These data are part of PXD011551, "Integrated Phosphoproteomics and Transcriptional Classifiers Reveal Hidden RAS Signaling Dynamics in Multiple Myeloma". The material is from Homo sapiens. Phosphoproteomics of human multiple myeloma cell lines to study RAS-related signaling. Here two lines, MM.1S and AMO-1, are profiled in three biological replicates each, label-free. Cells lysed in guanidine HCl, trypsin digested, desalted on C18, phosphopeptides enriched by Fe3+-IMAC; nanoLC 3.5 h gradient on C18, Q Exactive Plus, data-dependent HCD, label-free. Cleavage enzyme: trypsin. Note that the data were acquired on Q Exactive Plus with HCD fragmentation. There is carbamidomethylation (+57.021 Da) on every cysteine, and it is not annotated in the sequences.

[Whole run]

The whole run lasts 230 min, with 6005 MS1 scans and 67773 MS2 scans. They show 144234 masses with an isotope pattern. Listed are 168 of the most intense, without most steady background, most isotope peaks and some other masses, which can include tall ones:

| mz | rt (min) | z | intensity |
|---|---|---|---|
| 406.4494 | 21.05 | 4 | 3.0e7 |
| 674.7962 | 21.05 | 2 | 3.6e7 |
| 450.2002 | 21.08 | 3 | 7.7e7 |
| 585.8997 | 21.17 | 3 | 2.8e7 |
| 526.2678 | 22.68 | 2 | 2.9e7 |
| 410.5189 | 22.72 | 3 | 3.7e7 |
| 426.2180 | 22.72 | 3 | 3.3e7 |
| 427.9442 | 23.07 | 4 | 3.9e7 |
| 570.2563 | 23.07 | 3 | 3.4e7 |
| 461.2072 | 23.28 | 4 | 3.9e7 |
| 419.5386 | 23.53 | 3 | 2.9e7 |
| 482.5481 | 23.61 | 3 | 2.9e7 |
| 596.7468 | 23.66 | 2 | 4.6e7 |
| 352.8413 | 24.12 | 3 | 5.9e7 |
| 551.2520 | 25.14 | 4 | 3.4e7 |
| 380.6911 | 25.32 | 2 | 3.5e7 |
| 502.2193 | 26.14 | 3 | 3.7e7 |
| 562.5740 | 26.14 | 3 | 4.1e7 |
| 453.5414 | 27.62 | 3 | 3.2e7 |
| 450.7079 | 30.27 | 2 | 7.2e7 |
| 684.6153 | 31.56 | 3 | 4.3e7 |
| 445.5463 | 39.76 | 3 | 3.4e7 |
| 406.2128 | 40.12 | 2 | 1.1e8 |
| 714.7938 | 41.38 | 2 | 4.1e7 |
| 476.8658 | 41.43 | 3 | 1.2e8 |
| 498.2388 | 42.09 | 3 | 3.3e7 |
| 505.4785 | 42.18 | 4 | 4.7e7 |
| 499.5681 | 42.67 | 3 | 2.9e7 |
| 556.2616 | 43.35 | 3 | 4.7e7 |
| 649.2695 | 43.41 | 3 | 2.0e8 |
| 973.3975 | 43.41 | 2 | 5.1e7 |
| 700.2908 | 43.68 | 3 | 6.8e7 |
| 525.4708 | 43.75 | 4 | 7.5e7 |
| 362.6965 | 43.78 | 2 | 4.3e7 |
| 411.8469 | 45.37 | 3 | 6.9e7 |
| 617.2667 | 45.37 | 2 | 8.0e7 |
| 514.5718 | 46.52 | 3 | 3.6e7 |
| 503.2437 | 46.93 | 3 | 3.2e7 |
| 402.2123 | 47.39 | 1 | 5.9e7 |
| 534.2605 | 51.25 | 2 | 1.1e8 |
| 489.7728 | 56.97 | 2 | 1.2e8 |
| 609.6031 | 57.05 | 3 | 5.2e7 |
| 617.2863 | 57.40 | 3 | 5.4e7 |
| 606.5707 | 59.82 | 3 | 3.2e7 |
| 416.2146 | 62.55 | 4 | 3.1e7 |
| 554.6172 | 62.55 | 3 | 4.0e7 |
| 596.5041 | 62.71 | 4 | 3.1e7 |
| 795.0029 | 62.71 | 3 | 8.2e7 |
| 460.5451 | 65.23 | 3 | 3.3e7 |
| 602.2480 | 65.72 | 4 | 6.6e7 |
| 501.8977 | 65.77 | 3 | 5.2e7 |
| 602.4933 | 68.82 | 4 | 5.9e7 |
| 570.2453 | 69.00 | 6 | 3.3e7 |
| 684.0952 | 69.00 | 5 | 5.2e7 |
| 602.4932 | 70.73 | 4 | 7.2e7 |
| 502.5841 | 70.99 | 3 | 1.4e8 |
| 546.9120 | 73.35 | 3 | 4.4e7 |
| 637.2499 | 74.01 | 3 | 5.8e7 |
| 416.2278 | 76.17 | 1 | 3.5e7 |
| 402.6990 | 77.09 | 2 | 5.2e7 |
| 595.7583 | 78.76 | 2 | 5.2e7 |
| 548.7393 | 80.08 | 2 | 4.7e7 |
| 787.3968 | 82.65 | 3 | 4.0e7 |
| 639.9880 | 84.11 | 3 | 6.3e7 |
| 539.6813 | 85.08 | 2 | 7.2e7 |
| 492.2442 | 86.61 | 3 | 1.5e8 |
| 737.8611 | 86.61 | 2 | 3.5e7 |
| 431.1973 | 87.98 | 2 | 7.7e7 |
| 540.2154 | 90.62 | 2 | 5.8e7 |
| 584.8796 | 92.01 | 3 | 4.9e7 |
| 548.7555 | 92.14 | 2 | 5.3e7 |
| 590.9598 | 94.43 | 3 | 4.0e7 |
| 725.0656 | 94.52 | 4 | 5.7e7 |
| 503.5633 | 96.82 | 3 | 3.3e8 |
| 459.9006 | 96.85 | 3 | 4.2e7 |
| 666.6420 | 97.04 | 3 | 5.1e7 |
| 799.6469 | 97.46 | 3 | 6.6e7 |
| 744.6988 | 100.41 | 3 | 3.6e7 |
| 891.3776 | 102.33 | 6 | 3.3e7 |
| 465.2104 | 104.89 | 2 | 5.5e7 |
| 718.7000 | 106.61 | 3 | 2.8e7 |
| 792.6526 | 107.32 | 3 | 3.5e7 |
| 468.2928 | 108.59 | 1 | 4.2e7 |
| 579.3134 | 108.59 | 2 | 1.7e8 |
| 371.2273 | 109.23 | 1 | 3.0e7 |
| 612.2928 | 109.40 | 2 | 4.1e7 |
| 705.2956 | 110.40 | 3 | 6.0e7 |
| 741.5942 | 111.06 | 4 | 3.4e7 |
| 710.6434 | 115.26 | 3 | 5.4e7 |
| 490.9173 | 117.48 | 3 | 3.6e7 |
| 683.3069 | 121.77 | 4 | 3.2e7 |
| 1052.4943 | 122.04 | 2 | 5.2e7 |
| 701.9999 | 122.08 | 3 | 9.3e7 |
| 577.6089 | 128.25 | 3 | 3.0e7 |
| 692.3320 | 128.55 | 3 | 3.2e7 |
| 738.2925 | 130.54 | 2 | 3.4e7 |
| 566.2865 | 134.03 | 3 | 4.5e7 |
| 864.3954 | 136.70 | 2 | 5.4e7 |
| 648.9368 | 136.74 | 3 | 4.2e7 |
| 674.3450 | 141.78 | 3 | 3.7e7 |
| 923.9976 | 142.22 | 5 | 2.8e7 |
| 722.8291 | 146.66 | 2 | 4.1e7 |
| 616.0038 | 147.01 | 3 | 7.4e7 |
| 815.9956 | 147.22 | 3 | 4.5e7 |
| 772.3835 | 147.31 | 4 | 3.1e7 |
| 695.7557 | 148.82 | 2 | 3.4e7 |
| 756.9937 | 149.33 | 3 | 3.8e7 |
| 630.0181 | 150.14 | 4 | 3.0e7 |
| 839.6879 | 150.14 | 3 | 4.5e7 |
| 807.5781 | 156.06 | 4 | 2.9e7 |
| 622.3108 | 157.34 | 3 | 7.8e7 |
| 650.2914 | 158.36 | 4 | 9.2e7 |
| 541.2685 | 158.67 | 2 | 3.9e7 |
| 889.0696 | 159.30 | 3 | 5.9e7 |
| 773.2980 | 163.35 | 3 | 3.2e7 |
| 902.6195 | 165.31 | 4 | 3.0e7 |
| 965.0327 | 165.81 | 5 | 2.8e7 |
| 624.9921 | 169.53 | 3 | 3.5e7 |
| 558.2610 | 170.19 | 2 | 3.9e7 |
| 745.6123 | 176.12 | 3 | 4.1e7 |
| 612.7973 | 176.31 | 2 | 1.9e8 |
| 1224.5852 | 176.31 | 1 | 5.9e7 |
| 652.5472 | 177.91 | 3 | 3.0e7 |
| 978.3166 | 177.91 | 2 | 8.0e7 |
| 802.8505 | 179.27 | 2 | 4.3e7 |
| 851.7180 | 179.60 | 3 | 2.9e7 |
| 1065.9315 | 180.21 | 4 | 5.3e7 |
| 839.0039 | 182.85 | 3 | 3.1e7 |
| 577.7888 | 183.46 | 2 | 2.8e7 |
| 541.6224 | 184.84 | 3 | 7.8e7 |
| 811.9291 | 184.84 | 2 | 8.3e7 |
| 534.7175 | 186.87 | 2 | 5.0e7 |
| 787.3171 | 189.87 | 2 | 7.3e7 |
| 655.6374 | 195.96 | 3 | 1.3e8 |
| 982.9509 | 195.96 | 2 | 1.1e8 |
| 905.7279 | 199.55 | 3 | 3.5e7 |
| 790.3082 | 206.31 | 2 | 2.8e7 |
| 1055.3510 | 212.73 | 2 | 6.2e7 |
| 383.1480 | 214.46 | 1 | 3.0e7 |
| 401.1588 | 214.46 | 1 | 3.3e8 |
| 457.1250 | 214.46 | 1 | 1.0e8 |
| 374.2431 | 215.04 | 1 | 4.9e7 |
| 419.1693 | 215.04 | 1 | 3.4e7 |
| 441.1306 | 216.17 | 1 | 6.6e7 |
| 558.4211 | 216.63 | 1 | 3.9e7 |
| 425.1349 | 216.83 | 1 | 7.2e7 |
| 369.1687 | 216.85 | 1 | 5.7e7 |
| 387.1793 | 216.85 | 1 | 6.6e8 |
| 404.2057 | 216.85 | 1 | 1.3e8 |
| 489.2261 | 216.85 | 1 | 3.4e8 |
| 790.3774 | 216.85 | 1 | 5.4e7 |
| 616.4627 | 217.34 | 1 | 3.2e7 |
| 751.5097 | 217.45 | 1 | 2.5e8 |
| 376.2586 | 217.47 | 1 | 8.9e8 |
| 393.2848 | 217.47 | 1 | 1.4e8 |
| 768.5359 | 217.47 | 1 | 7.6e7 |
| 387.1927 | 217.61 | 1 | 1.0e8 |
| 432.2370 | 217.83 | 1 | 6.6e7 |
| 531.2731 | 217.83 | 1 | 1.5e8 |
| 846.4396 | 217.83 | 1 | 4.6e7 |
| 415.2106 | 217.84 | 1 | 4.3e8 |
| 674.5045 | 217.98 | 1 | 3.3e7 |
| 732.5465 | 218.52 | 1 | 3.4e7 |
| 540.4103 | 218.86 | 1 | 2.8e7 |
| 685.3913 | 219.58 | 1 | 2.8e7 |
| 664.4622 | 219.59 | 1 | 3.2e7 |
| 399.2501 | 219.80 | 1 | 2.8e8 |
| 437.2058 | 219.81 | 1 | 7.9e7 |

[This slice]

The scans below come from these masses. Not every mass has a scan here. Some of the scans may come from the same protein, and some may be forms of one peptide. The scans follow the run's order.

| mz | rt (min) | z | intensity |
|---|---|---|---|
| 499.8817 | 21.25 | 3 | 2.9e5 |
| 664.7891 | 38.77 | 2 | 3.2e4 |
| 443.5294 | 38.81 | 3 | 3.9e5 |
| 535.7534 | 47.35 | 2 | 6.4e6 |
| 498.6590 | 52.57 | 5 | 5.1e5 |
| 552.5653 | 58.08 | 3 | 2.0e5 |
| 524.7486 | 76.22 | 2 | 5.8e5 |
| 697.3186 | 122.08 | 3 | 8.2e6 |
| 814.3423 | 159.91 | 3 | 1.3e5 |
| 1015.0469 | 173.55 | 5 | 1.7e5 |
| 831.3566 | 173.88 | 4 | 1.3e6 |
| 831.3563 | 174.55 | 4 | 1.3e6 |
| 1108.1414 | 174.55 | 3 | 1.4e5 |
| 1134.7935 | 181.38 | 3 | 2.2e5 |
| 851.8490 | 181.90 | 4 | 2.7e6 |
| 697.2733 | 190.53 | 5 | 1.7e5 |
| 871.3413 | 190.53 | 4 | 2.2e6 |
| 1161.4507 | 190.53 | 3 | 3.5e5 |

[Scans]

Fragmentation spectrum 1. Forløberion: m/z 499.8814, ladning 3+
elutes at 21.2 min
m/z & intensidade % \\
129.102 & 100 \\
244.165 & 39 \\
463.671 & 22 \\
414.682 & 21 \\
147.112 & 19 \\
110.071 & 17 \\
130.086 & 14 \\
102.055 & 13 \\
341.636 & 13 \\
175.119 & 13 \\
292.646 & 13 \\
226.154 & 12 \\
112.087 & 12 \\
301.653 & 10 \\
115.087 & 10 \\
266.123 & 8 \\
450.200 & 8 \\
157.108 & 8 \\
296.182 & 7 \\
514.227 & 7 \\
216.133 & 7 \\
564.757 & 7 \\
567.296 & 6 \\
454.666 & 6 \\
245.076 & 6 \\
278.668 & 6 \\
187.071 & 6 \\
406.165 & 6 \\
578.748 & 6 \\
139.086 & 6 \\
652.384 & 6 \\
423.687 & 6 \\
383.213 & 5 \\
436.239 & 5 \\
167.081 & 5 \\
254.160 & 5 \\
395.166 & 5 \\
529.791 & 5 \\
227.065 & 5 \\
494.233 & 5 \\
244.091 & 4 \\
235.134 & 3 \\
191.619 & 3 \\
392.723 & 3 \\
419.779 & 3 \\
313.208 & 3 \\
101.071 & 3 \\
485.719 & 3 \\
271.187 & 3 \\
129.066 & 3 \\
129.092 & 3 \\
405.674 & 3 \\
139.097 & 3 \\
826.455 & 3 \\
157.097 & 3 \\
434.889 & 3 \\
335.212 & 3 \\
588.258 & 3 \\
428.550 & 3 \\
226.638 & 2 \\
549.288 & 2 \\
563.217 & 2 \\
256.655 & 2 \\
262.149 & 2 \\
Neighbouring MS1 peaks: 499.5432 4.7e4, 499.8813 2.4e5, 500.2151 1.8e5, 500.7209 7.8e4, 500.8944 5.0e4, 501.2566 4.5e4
Identified fragments: y1 147.112, y2 244.165, b2 313.208, b2++ 157.108, b5++ 341.636, b7++ 463.671, b10++ 563.217, y1-H2O 129.102, y1-NH3 130.086, y2-H2O 226.154, b2-NH3 296.182, b3-H3PO4++ 191.619, b4-H3PO4++ 235.134, b5-H3PO4++ 292.646, b7-H3PO4++ 414.682, b7-H2O++ 454.666, b8-H3PO4++ 450.200, b9-H3PO4++ 485.719, b10-H3PO4++ 514.227, b11-H3PO4++ 578.748, imm. E 102.055, imm. R-NH3 112.087
Matches: {"RRS[+79.9663]SDEDAAGEPK": "60%", "RRSS[+79.9663]DEDAAGEPK": "40%"}
Localization is not certain.
Source protein: DNA-directed RNA polymerase III subunit RPC3 (POLR3C, Q9BUI4)

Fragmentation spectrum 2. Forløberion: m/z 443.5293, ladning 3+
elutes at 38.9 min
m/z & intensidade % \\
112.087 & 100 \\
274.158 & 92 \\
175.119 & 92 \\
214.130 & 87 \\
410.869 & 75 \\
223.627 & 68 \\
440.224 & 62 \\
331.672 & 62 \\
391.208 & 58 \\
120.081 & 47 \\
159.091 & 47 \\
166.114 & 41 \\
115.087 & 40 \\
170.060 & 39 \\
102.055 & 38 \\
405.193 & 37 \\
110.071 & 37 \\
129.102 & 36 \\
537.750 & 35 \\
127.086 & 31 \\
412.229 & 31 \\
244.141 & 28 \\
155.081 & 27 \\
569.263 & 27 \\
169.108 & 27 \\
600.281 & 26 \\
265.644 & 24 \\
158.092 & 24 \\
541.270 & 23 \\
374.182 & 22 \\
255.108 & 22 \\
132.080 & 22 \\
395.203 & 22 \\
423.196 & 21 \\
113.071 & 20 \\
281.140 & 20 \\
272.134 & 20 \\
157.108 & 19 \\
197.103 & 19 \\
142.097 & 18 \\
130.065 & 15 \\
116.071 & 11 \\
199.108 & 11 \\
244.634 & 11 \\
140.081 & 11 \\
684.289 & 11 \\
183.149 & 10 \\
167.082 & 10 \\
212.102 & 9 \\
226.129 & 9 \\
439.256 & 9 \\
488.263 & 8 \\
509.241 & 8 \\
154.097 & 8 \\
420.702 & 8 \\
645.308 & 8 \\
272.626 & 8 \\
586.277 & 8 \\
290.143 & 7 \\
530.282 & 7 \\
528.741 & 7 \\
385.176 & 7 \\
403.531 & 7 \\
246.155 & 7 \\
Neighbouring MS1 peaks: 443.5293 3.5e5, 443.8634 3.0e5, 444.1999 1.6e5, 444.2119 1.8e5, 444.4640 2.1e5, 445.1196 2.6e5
Identified fragments: y1 175.119, b2 214.130, b4 440.224, b5 569.263, b6 684.289, b7++ 420.702, y1-H2O 157.108, y1-NH3 158.092, y2-H3PO4 244.141, y3-H3PO4 391.208, y4-H3PO4++ 274.158, y5-H3PO4++ 331.672, y8-H3PO4++ 509.241, y9-H3PO4++ 537.750, b2-NH3 197.103, b4-NH3 423.196, b4-NH3++ 212.102, b9-H3PO4++ 528.741, a4 412.229, a5 541.270, precursor-H3PO4+++ 410.869, int GP-CO 127.086, int GP 155.081, int DR 272.134, imm. E 102.055, imm. R-NH3 112.087, imm. F 120.081
Matches: {"RGPEEDRFS[+79.9663]R": "99%"}
Source protein: Eukaryotic translation initiation factor 3 subunit A (EIF3A, Q14152)

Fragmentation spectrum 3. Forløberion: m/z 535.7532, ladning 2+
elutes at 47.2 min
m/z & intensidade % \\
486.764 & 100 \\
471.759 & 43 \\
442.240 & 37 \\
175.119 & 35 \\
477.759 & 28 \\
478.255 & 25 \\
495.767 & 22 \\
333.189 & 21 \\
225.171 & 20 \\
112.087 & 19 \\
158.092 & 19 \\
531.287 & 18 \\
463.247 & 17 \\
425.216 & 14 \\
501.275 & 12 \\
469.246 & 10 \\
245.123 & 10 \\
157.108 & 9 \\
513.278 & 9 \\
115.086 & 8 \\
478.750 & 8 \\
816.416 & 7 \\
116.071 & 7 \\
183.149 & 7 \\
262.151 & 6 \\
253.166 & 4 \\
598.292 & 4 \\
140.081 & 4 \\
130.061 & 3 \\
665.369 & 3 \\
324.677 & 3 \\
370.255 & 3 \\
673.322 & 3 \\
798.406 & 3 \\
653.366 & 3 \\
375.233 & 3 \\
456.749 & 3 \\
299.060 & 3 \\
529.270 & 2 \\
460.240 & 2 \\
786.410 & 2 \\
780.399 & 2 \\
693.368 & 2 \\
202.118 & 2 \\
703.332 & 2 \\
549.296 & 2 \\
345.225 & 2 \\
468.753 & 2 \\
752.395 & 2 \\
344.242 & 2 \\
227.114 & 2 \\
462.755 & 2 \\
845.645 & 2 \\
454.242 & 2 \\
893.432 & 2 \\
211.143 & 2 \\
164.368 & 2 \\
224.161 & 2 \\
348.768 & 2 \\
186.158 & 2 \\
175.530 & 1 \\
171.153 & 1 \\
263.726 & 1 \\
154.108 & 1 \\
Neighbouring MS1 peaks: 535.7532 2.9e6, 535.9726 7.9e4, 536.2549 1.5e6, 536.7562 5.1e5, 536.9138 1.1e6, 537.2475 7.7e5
Identified fragments: y1 175.119, y2 262.151, y3 375.233, b4 442.240, b5 529.270, y1-H2O 157.108, y1-NH3 158.092, y2-NH3 245.123, y5-H3PO4 531.287, y7-H3PO4 703.332, y8-H3PO4 816.416, b2-NH3 253.166, b4-NH3 425.216, b6-H3PO4 598.292, b8-H3PO4 798.406, a5 501.275, precursor-H3PO4++ 486.764, imm. R-NH3 112.087
Matches: {"RLGDSS[+79.9663]LSR": "90%", "RLGDS[+79.9663]SLSR": "5%"}
Localization is not certain.
Source protein: Eukaryotic translation initiation factor 3 subunit A (EIF3A, Q14152)

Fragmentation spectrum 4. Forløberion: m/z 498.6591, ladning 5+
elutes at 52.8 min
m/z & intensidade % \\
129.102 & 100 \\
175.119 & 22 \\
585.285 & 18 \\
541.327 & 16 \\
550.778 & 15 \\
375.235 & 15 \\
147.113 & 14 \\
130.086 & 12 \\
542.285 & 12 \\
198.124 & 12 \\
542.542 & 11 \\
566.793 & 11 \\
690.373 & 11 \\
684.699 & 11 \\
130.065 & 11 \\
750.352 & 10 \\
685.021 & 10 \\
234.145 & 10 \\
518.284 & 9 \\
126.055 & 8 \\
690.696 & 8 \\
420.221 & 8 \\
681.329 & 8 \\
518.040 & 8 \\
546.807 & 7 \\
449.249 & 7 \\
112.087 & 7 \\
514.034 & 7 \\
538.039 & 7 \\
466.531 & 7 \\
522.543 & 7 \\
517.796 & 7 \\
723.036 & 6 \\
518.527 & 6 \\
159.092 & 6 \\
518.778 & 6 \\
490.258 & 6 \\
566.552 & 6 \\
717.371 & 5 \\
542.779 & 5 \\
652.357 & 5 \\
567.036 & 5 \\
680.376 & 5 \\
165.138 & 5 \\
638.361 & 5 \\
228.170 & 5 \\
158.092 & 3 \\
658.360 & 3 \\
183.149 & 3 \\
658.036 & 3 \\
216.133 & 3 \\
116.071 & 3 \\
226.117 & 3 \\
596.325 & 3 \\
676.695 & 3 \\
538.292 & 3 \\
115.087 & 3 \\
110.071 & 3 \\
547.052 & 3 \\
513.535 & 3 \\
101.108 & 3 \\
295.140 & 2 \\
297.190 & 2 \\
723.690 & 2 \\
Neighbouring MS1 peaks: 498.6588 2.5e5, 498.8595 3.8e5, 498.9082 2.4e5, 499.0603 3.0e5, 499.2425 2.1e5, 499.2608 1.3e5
Identified fragments: nothing assigned
Matches: no peptide assigned

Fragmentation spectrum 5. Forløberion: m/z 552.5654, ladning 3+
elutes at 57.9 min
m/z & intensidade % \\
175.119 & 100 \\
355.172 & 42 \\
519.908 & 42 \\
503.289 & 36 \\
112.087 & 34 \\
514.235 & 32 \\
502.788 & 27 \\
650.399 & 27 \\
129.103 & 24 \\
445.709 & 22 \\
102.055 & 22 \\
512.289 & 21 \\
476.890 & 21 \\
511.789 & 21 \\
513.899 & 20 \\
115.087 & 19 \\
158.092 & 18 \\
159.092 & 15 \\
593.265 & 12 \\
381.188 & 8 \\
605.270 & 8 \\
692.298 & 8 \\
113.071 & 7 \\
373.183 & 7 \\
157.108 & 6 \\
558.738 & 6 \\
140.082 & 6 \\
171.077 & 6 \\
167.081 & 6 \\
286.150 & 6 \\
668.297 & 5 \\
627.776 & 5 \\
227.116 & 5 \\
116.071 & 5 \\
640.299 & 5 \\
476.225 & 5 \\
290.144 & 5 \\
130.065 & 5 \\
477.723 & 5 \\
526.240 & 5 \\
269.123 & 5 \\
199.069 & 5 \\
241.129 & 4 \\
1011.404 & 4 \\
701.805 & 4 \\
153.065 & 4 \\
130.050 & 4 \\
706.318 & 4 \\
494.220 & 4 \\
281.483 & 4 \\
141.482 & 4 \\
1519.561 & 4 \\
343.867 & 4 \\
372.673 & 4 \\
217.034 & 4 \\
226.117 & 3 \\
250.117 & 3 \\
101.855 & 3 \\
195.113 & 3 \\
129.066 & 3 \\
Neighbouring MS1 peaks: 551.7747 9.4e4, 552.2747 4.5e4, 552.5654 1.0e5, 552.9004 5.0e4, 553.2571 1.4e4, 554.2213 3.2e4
Identified fragments: y1 175.119, y2 290.144, y3 476.225, y4 605.270, y5++ 381.188, y6++ 445.709, b3 373.183, y1-H2O 157.108, y1-NH3 158.092, y5-NH3++ 372.673, y9-H3PO4++ 593.265, b2-H2O 199.069, b3-H2O 355.172, b6-H3PO4 668.297, b11-H3PO4++ 692.298, a1 102.055, precursor-H3PO4+++ 519.908, int ER 286.150, imm. R-NH3 112.087, imm. W 159.092
Matches: {"ESRPS[+79.9663]EEREWDR": "98%"}
Source protein: Eukaryotic translation initiation factor 3 subunit A (EIF3A, Q14152)

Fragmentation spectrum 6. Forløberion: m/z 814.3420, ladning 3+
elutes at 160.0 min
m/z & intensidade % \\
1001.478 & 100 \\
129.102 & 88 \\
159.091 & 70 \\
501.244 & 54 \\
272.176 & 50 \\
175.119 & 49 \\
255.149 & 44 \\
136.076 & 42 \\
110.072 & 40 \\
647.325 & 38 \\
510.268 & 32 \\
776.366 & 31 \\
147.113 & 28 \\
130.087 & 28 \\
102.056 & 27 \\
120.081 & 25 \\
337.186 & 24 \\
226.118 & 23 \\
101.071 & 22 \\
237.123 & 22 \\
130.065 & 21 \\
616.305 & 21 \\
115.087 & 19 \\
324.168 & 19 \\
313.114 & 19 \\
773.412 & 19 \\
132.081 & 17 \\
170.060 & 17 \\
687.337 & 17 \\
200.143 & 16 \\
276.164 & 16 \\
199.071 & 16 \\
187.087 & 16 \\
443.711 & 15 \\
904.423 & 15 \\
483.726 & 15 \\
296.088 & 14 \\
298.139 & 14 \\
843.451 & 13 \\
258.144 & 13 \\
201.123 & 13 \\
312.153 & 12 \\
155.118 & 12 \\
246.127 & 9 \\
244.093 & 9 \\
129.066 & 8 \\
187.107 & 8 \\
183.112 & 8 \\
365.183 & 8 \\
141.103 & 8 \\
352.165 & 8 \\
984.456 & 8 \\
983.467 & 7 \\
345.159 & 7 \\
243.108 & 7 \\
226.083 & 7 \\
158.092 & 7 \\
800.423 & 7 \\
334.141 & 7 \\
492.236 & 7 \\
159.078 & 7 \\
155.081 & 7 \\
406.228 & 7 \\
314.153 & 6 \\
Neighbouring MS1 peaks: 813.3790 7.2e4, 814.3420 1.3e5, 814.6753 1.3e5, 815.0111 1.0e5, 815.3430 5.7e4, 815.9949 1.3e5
Identified fragments: y1 175.119, y2 276.164, y4 510.268, y5 647.325, y5++ 324.168, y6 776.366, y7 904.423, y8 1001.478, y8++ 501.244, y1-NH3 158.092, y7-H2O++ 443.711, y8-H2O 983.467, y8-NH3 984.456, y8-H2O++ 492.236, a2 272.176, int SA 159.078, int EN-H2O 226.083, int PQ 226.118, int NQ 243.108, int EN 244.093, int VDP 312.153, imm. Q 101.071, imm. E 102.056, imm. H 110.072, imm. F 120.081, imm. W 159.091
Matches: {"WIS[+79.9663]ENQDSADVDPQEHSFTR": "55%", "WISENQDS[+79.9663]ADVDPQEHSFTR": "35%"}
Localization is not certain.
Source protein: Probable E3 ubiquitin-protein ligase HERC1 (HERC1, Q15751)

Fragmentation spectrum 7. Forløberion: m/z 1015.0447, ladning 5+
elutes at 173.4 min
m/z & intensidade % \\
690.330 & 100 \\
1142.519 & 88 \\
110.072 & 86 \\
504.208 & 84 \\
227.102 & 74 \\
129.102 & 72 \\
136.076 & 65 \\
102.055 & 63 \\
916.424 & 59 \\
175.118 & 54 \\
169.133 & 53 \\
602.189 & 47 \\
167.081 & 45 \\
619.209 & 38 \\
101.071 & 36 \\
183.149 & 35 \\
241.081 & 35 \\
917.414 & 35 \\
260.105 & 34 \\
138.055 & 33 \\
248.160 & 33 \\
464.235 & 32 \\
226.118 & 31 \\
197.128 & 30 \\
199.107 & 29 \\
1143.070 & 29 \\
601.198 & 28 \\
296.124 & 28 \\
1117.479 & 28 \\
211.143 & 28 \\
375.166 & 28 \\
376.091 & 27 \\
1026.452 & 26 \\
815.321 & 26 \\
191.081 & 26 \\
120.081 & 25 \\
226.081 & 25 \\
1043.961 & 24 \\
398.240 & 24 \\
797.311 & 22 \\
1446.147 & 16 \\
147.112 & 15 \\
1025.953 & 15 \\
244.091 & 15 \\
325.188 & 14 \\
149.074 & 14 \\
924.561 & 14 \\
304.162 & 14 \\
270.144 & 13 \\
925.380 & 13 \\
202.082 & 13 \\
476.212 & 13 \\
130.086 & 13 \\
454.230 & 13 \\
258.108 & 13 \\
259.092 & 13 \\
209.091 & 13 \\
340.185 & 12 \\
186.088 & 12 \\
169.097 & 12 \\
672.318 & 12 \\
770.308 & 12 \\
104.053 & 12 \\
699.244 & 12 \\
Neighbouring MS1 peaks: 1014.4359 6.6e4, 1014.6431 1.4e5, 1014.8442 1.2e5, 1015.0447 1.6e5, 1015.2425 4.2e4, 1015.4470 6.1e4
Identified fragments: nothing assigned
Matches: no confident match

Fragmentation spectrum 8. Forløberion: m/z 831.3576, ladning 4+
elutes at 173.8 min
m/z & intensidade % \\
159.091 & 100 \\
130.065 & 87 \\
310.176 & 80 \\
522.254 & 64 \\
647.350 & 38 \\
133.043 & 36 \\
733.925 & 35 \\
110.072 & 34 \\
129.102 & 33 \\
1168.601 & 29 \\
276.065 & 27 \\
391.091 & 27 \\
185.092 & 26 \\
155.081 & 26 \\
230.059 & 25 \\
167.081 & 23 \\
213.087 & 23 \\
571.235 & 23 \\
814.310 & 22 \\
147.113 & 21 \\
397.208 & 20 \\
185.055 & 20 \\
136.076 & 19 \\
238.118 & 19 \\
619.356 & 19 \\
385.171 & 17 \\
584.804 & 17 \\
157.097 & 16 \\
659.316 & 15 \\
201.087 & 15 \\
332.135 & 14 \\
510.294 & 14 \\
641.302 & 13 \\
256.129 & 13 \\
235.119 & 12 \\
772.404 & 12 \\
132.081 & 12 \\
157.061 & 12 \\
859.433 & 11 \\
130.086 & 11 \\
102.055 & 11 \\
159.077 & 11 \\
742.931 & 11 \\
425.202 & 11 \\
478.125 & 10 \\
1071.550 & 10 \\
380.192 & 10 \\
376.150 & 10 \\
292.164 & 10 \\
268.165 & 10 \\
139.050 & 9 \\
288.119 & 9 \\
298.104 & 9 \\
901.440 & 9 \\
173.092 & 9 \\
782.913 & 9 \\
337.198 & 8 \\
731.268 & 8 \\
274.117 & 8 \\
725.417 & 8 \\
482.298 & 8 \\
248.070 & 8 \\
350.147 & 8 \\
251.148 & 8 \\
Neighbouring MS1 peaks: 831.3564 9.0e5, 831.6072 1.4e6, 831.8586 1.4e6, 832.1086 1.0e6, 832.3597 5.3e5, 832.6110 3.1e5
Identified fragments: y1 147.113, y2 310.176, y3 425.202, y4 522.254, y5 659.316, y6 772.404, y7 901.440, y9 1071.550, y10 1168.601, y10++ 584.804, b2 276.065, b3 391.091, b4 478.125, b6 731.268, y1-H2O 129.102, y1-NH3 130.086, y2-H2O 292.164, y5-H2O 641.302, b7-H3PO4 814.310, a1 133.043, a2 248.070, int PG 155.081, int SP-CO 157.097, int SA 159.077, int SP-H2O 167.081, int AE-CO 173.092, int SP 185.092, int AE 201.087, int PD 213.087, int HP 235.119, int PSA-H2O 238.118, int LH 251.148, int PSA 256.129, int PGL 268.165, int WS 274.117, int SAE 288.119, int HPD 350.147, int PDY 376.150, int ELH 380.192, int PSAE 385.171, int PGLE 397.208, int PGLEL 510.294, int PSAEAD 571.235, int PGLELH 647.350, imm. E 102.055, imm. H 110.072, imm. Y 136.076, imm. W 159.091
Matches: {"CDDSPRT[+79.9663]PSNTPSAEADWSPGLELHPDYK": "55%", "CDDSPRTPSNT[+79.9663]PSAEADWSPGLELHPDYK": "20%", "CDDSPRTPSNTPSAEADWS[+79.9663]PGLELHPDYK": "10%", "CDDSPRTPS[+79.9663]NTPSAEADWSPGLELHPDYK": "5%"}
Localization is not certain.
Source protein: Deoxynucleoside triphosphate triphosphohydrolase SAMHD1 (SAMHD1, Q9Y3Z3)

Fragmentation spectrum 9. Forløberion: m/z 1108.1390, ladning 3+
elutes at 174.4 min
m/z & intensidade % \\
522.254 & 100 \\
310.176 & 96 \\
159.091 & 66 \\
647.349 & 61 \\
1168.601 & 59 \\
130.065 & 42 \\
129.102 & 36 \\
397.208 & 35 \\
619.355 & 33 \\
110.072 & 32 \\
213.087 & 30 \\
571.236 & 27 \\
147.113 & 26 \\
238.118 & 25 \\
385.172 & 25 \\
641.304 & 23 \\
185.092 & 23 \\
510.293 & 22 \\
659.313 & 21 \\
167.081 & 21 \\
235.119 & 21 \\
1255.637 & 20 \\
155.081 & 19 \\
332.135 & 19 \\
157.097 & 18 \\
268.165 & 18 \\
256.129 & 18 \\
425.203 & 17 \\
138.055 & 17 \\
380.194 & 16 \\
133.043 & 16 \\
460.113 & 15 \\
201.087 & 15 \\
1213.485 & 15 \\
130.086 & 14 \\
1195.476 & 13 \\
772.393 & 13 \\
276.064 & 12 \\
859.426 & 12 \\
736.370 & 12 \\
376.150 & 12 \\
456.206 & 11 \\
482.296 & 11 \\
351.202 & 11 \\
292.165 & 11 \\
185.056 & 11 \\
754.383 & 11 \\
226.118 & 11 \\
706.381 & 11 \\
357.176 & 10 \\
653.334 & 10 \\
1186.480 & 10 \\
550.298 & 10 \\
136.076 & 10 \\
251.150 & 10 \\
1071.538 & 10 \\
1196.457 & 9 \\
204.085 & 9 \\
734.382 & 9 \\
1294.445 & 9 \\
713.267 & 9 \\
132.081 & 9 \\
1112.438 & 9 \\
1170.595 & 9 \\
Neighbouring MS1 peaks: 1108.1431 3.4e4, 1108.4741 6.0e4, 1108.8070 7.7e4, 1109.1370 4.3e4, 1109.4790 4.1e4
Identified fragments: y1 147.113, y2 310.176, y3 425.203, y4 522.254, y5 659.313, y6 772.393, y9 1071.538, y10 1168.601, y11 1255.637, b2 276.064, y1-H2O 129.102, y1-NH3 130.086, y2-H2O 292.165, y5-H2O 641.304, y6-H2O 754.383, b4-H3PO4 460.113, b6-H3PO4 713.267, b10-H3PO4 1112.438, b11-H3PO4 1213.485, b11-NH3 1294.445, a1 133.043, int PG 155.081, int PS-CO 157.097, int PS-H2O 167.081, int PS 185.092, int AE 201.087, int PD 213.087, int HP 235.119, int PSA-H2O 238.118, int LH 251.150, int PSA 256.129, int PGL 268.165, int TPSA 357.176, int PDY 376.150, int ELH 380.194, int PSAE 385.172, int PGLE 397.208, int PSAEA 456.206, int PGLEL 510.293, int PSAEAD 571.236, int PGLELH 647.349, int PRTPSN 653.334, imm. H 110.072, imm. Y 136.076, imm. W 159.091
Matches: {"CDDS[+79.9663]PRTPSNTPSAEADWSPGLELHPDYK": "95%"}
Source protein: Deoxynucleoside triphosphate triphosphohydrolase SAMHD1 (SAMHD1, Q9Y3Z3)

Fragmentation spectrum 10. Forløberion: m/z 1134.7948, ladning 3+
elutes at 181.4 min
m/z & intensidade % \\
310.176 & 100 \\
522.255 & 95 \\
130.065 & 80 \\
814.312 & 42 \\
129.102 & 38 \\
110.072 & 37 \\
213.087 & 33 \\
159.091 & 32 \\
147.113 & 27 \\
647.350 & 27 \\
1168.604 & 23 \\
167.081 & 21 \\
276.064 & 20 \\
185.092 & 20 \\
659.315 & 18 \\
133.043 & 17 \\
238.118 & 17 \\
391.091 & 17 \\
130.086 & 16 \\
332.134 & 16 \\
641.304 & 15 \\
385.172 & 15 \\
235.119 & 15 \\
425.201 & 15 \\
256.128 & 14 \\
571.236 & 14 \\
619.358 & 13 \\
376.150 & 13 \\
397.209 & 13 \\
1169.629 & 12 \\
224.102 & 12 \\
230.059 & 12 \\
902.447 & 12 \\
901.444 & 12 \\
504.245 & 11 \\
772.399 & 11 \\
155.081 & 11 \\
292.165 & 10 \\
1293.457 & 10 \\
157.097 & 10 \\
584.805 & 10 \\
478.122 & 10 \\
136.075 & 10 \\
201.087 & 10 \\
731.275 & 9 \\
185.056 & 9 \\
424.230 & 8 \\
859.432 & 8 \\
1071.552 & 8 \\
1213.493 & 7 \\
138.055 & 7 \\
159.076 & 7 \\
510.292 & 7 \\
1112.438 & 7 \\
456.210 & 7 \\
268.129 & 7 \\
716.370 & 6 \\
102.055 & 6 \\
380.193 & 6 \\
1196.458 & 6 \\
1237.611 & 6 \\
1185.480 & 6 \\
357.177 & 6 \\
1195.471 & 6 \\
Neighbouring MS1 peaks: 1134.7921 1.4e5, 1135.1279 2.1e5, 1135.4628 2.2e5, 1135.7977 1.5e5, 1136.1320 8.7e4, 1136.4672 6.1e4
Relative to scan 9, this peptide measures about 79.97 Da heavier. Recurring here: scan 9's y1, y2, y3, y4, y5, y6, y9 and y10.
Identified fragments: y1 147.113, y2 310.176, y3 425.201, y4 522.255, y5 659.315, y6 772.399, y7 901.444, y9 1071.552, y10 1168.604, y10++ 584.805, b2 276.064, b3 391.091, b4 478.122, b6 731.275, y1-H2O 129.102, y1-NH3 130.086, y2-H2O 292.165, y4-H2O 504.245, y5-H2O 641.304, y11-H3PO4 1237.611, b7-H3PO4 814.312, b10-H3PO4 1112.438, b11-H3PO4 1213.493, b11-H2O 1293.457, a1 133.043, int PG 155.081, int SP-CO 157.097, int SA 159.076, int SP-H2O 167.081, int SP 185.092, int AE 201.087, int PD 213.087, int HP 235.119, int PSA-H2O 238.118, int PSA 256.128, int TPSA 357.177, int PDY 376.150, int ELH 380.193, int PSAE 385.172, int PGLE 397.209, int PSAEA 456.210, int PGLEL 510.292, int PSAEAD 571.236, int PGLELH 647.350, imm. E 102.055, imm. H 110.072, imm. Y 136.075, imm. W 159.091, y7 isotope 902.447
Matches: {"CDDSPRT[+79.9663]PSNTPSAEADWS[+79.9663]PGLELHPDYK": "75%", "CDDSPRT[+79.9663]PSNTPS[+79.9663]AEADWSPGLELHPDYK": "10%", "CDDSPRT[+79.9663]PSNT[+79.9663]PSAEADWSPGLELHPDYK": "5%"}
Localization is not certain.
Source protein: Deoxynucleoside triphosphate triphosphohydrolase SAMHD1 (SAMHD1, Q9Y3Z3)

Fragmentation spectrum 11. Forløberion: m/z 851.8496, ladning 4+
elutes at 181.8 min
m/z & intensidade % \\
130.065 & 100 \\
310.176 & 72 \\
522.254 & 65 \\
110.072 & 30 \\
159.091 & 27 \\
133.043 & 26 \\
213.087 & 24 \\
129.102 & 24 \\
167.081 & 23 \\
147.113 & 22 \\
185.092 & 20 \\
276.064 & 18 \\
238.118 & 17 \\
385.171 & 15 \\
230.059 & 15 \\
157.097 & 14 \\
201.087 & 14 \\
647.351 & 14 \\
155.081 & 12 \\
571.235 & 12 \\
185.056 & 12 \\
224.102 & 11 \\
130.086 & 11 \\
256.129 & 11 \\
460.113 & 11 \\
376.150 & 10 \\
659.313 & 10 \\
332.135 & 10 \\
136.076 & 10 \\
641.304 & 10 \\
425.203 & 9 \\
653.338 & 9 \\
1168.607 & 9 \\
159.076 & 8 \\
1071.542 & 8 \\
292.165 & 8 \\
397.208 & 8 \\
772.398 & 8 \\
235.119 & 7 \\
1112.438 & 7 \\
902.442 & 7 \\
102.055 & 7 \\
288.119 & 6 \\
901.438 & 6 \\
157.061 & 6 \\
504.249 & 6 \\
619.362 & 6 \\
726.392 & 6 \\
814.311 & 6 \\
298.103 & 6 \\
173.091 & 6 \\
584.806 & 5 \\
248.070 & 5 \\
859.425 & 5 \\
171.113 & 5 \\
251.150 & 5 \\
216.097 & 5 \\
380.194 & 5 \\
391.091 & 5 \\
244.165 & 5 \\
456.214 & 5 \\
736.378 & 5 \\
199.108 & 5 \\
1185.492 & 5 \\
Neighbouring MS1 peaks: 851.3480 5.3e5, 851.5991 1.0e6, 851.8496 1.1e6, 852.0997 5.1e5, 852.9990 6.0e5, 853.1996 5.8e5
Identified fragments: y1 147.113, y2 310.176, y3 425.203, y4 522.254, y5 659.313, y6 772.398, y7 901.438, y9 1071.542, y10 1168.607, y10++ 584.806, b2 276.064, b3 391.091, y1-H2O 129.102, y1-NH3 130.086, y2-H2O 292.165, y4-H2O 504.249, y5-H2O 641.304, b4-H3PO4 460.113, b7-H3PO4 814.311, b10-H3PO4 1112.438, a1 133.043, a2 248.070, int PG 155.081, int PS-CO 157.097, int SA 159.076, int PS-H2O 167.081, int GL 171.113, int AE-CO 173.091, int PS 185.092, int TP 199.108, int AE 201.087, int PD 213.087, int HP 235.119, int PSA-H2O 238.118, int LH 251.150, int PSA 256.129, int SAE 288.119, int PDY 376.150, int ELH 380.194, int PSAE 385.171, int PGLE 397.208, int PSAEAD 571.235, int PGLELH 647.351, int PRTPSN 653.338, imm. E 102.055, imm. H 110.072, imm. Y 136.076, imm. W 159.091, y7 isotope 902.442
Matches: {"CDDS[+79.9663]PRTPSNT[+79.9663]PSAEADWSPGLELHPDYK isolated at M+2": "35%", "CDDS[+79.9663]PRTPSNTPSAEADWS[+79.9663]PGLELHPDYK isolated at M+2": "25%", "CDDS[+79.9663]PRTPSNTPS[+79.9663]AEADWSPGLELHPDYK isolated at M+2": "10%", "CDDSPRT[+79.9663]PSNT[+79.9663]PSAEADWSPGLELHPDYK isolated at M+2": "10%"}
Localization is not certain.
Source protein: Deoxynucleoside triphosphate triphosphohydrolase SAMHD1 (SAMHD1, Q9Y3Z3), if the peptide is right

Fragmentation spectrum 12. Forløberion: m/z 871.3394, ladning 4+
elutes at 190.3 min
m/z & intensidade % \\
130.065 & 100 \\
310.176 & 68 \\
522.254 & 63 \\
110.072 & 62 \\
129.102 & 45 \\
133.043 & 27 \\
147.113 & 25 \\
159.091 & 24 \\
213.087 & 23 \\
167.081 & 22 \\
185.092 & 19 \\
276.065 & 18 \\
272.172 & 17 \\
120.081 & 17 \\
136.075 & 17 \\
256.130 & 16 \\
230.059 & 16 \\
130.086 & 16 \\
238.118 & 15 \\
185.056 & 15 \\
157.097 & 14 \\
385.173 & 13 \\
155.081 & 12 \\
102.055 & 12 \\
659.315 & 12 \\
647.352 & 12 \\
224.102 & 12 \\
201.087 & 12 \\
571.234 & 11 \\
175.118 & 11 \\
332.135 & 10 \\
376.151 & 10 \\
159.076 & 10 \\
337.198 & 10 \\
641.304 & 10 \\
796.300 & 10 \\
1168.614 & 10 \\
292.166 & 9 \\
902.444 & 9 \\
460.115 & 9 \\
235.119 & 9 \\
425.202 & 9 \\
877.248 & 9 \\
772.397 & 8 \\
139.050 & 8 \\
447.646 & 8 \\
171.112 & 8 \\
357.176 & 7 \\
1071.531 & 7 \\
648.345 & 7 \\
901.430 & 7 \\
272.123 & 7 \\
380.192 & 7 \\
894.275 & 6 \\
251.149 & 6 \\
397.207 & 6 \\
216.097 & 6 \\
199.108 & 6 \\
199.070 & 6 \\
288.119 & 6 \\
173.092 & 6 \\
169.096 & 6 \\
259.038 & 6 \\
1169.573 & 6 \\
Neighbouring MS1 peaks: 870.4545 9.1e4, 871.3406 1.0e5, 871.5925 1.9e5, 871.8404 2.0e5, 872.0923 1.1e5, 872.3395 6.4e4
Identified fragments: y1 147.113, y2 310.176, y3 425.202, y4 522.254, y5 659.315, y6 772.397, y7 901.430, y9 1071.531, b2 276.065, y1-H2O 129.102, y1-NH3 130.086, y2-H2O 292.166, y5-H2O 641.304, b4-H3PO4 460.115, b7-H3PO4 894.275, b7-H3PO4++ 447.646, a1 133.043, int PG 155.081, int PS-CO 157.097, int SA 159.076, int PS-H2O 167.081, int GL 171.112, int AE-CO 173.092, int PS 185.092, int AE 201.087, int PD 213.087, int HP 235.119, int PSA-H2O 238.118, int LH 251.149, int PSA 256.130, int AEA 272.123, int SAE 288.119, int PDY 376.151, int ELH 380.192, int PSAE 385.173, int PGLE 397.207, int PSAEAD 571.234, int PGLELH 647.352, imm. E 102.055, imm. H 110.072, imm. Y 136.075, imm. W 159.091
Matches: {"CDDS[+79.9663]PRT[+79.9663]PSNT[+79.9663]PSAEADWSPGLELHPDYK": "25%", "CDDS[+79.9663]PRT[+79.9663]PSNTPSAEADWS[+79.9663]PGLELHPDYK": "25%", "CDDS[+79.9663]PRT[+79.9663]PS[+79.9663]NTPSAEADWSPGLELHPDYK": "10%", "CDDS[+79.9663]PRT[+79.9663]PSNTPS[+79.9663]AEADWSPGLELHPDYK": "10%"}
Localization is not certain.
Source protein: Deoxynucleoside triphosphate triphosphohydrolase SAMHD1 (SAMHD1, Q9Y3Z3), if the peptide is right

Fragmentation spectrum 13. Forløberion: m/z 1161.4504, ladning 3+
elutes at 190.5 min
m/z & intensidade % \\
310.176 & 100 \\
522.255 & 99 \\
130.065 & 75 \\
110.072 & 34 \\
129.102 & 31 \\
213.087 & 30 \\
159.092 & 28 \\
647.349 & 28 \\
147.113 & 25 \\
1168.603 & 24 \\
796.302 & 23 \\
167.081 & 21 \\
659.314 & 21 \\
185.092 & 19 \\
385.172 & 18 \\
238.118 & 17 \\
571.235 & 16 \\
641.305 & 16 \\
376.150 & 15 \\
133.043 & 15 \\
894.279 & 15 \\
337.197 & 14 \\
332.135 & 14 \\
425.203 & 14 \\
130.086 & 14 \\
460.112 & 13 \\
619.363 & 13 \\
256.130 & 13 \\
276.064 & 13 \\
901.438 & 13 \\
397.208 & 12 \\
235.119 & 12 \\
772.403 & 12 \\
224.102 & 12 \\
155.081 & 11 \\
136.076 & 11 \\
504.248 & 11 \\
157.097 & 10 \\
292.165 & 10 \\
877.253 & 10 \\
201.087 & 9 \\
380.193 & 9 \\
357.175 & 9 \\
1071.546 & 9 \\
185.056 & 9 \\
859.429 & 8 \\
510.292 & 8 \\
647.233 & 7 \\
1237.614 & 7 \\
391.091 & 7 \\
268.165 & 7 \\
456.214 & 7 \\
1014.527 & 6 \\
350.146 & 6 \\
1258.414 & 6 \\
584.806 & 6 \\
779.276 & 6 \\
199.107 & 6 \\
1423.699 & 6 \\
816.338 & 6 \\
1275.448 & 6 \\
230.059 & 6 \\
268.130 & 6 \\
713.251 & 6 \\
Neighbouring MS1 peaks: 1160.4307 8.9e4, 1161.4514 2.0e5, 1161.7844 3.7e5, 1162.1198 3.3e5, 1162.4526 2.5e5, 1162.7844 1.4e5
Relative to scan 9, this peptide measures about 159.93 Da heavier. Shared peaks include that scan's y1, y2, y3, y4, y5, y6, y9 and y10.
Identified fragments: y1 147.113, y2 310.176, y3 425.203, y4 522.255, y5 659.314, y6 772.403, y7 901.438, y8 1014.527, y9 1071.546, y10 1168.603, y10++ 584.806, b2 276.064, b3 391.091, y1-H2O 129.102, y1-NH3 130.086, y2-H2O 292.165, y4-H2O 504.248, y5-H2O 641.305, y11-H3PO4 1237.614, y12-H3PO4 1423.699, b4-H3PO4 460.112, b7-H3PO4 894.279, b11-H3PO4++ 647.233, a1 133.043, int PG 155.081, int PS-CO 157.097, int PS-H2O 167.081, int PS 185.092, int TP 199.107, int AE 201.087, int PD 213.087, int HP 235.119, int PSA-H2O 238.118, int PSA 256.130, int PGL 268.165, int HPD 350.146, int TPSA 357.175, int PDY 376.150, int ELH 380.193, int PSAE 385.172, int PGLE 397.208, int PGLEL 510.292, int PSAEAD 571.235, int PGLELH 647.349, imm. H 110.072, imm. Y 136.076, imm. W 159.092
Matches: {"CDDS[+79.9663]PRT[+79.9663]PSNTPSAEADWS[+79.9663]PGLELHPDYK": "65%", "CDDS[+79.9663]PRTPSNT[+79.9663]PSAEADWS[+79.9663]PGLELHPDYK": "20%", "CDDS[+79.9663]PRTPS[+79.9663]NTPSAEADWS[+79.9663]PGLELHPDYK": "5%"}
Localization is not certain.
Source protein: Deoxynucleoside triphosphate triphosphohydrolase SAMHD1 (SAMHD1, Q9Y3Z3)

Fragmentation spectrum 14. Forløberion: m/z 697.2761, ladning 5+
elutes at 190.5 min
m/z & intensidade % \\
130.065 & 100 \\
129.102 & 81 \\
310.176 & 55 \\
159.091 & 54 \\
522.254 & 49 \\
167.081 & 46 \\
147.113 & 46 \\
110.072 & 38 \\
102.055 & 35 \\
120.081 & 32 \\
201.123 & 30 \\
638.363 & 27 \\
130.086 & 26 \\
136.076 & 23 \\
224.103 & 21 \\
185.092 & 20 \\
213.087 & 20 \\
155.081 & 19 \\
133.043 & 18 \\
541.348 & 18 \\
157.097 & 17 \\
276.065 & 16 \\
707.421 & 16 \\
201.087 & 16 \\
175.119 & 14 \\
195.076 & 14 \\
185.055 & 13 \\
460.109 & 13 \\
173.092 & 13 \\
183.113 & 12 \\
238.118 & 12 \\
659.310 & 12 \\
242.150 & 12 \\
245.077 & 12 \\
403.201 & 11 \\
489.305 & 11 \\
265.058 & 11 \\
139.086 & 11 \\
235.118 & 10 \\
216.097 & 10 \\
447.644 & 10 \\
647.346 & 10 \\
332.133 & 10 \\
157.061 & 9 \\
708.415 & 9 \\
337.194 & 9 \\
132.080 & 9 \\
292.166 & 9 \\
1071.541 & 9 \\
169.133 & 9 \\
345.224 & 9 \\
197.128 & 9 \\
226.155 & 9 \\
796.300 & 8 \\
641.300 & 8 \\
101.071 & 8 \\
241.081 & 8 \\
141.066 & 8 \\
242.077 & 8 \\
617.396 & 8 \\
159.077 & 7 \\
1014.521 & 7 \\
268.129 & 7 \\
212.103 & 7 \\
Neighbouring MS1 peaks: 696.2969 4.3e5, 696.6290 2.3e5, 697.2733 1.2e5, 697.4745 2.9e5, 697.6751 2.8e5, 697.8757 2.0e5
Identified fragments: y1 147.113, y2 310.176, y4 522.254, y5 659.310, y8 1014.521, y9 1071.541, b2 276.065, y1-H2O 129.102, y1-NH3 130.086, y2-H2O 292.166, y5-H2O 641.300, b4-H3PO4 460.109, b7-H3PO4++ 447.644, a1 133.043, int PGLELH 647.346, imm. E 102.055, imm. H 110.072, imm. Y 136.076, imm. W 159.091
Matches: {"CDDS[+79.9663]PRT[+79.9663]PSNTPSAEADWS[+79.9663]PGLELHPDYK": "30%", "CDDS[+79.9663]PRT[+79.9663]PSNT[+79.9663]PSAEADWSPGLELHPDYK": "20%", "CDDS[+79.9663]PRTPSNT[+79.9663]PSAEADWS[+79.9663]PGLELHPDYK": "10%", "CDDS[+79.9663]PRT[+79.9663]PSNTPS[+79.9663]AEADWSPGLELHPDYK": "5%"}
Localization is not certain.
Source protein: Deoxynucleoside triphosphate triphosphohydrolase SAMHD1 (SAMHD1, Q9Y3Z3), if the peptide is right

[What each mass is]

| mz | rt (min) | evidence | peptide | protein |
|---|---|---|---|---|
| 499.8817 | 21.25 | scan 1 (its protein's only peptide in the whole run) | RRS[+79.9663]SDEDAAGEPK (site uncertain) | POLR3C (rests on one peptide) |
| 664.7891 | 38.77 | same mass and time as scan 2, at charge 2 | RGPEEDRFS[+79.9663]R | EIF3A |
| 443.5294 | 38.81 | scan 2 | RGPEEDRFS[+79.9663]R | EIF3A |
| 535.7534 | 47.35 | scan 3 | RLGDSS[+79.9663]LSR (site uncertain) | EIF3A |
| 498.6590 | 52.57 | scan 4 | unassigned | - |
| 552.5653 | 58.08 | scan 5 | ESRPS[+79.9663]EEREWDR | EIF3A |
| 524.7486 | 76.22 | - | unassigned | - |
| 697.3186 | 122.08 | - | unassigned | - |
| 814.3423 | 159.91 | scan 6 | WIS[+79.9663]ENQDSADVDPQEHSFTR (site uncertain) | HERC1 |
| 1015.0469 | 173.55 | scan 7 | unassigned | - |
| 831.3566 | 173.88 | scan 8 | CDDSPRT[+79.9663]PSNTPSAEADWSPGLELHPDYK (site uncertain) | SAMHD1 |
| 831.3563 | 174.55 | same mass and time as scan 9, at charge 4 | CDDS[+79.9663]PRTPSNTPSAEADWSPGLELHPDYK | SAMHD1 |
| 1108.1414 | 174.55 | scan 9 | CDDS[+79.9663]PRTPSNTPSAEADWSPGLELHPDYK | SAMHD1 |
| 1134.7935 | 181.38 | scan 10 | CDDSPRT[+79.9663]PSNTPSAEADWS[+79.9663]PGLELHPDYK (site uncertain) | SAMHD1 |
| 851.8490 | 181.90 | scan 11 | CDDS[+79.9663]PRTPSNT[+79.9663]PSAEADWSPGLELHPDYK isolated at M+2 (only a guess) | SAMHD1, if the peptide is right |
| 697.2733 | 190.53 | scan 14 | CDDS[+79.9663]PRT[+79.9663]PSNTPSAEADWS[+79.9663]PGLELHPDYK (only a guess) | SAMHD1, if the peptide is right |
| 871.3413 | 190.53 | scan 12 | CDDS[+79.9663]PRT[+79.9663]PSNT[+79.9663]PSAEADWSPGLELHPDYK (only a guess) | SAMHD1, if the peptide is right |
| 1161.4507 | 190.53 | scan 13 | CDDS[+79.9663]PRT[+79.9663]PSNTPSAEADWS[+79.9663]PGLELHPDYK (site uncertain) | SAMHD1 |

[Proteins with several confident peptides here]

- Scans 2, 3 and 5: 3 peptides of Eukaryotic translation initiation factor 3 subunit A (EIF3A, Q14152). These scans cover residues 877-885, 970-979 and 1194-1205 of its 1382 residues.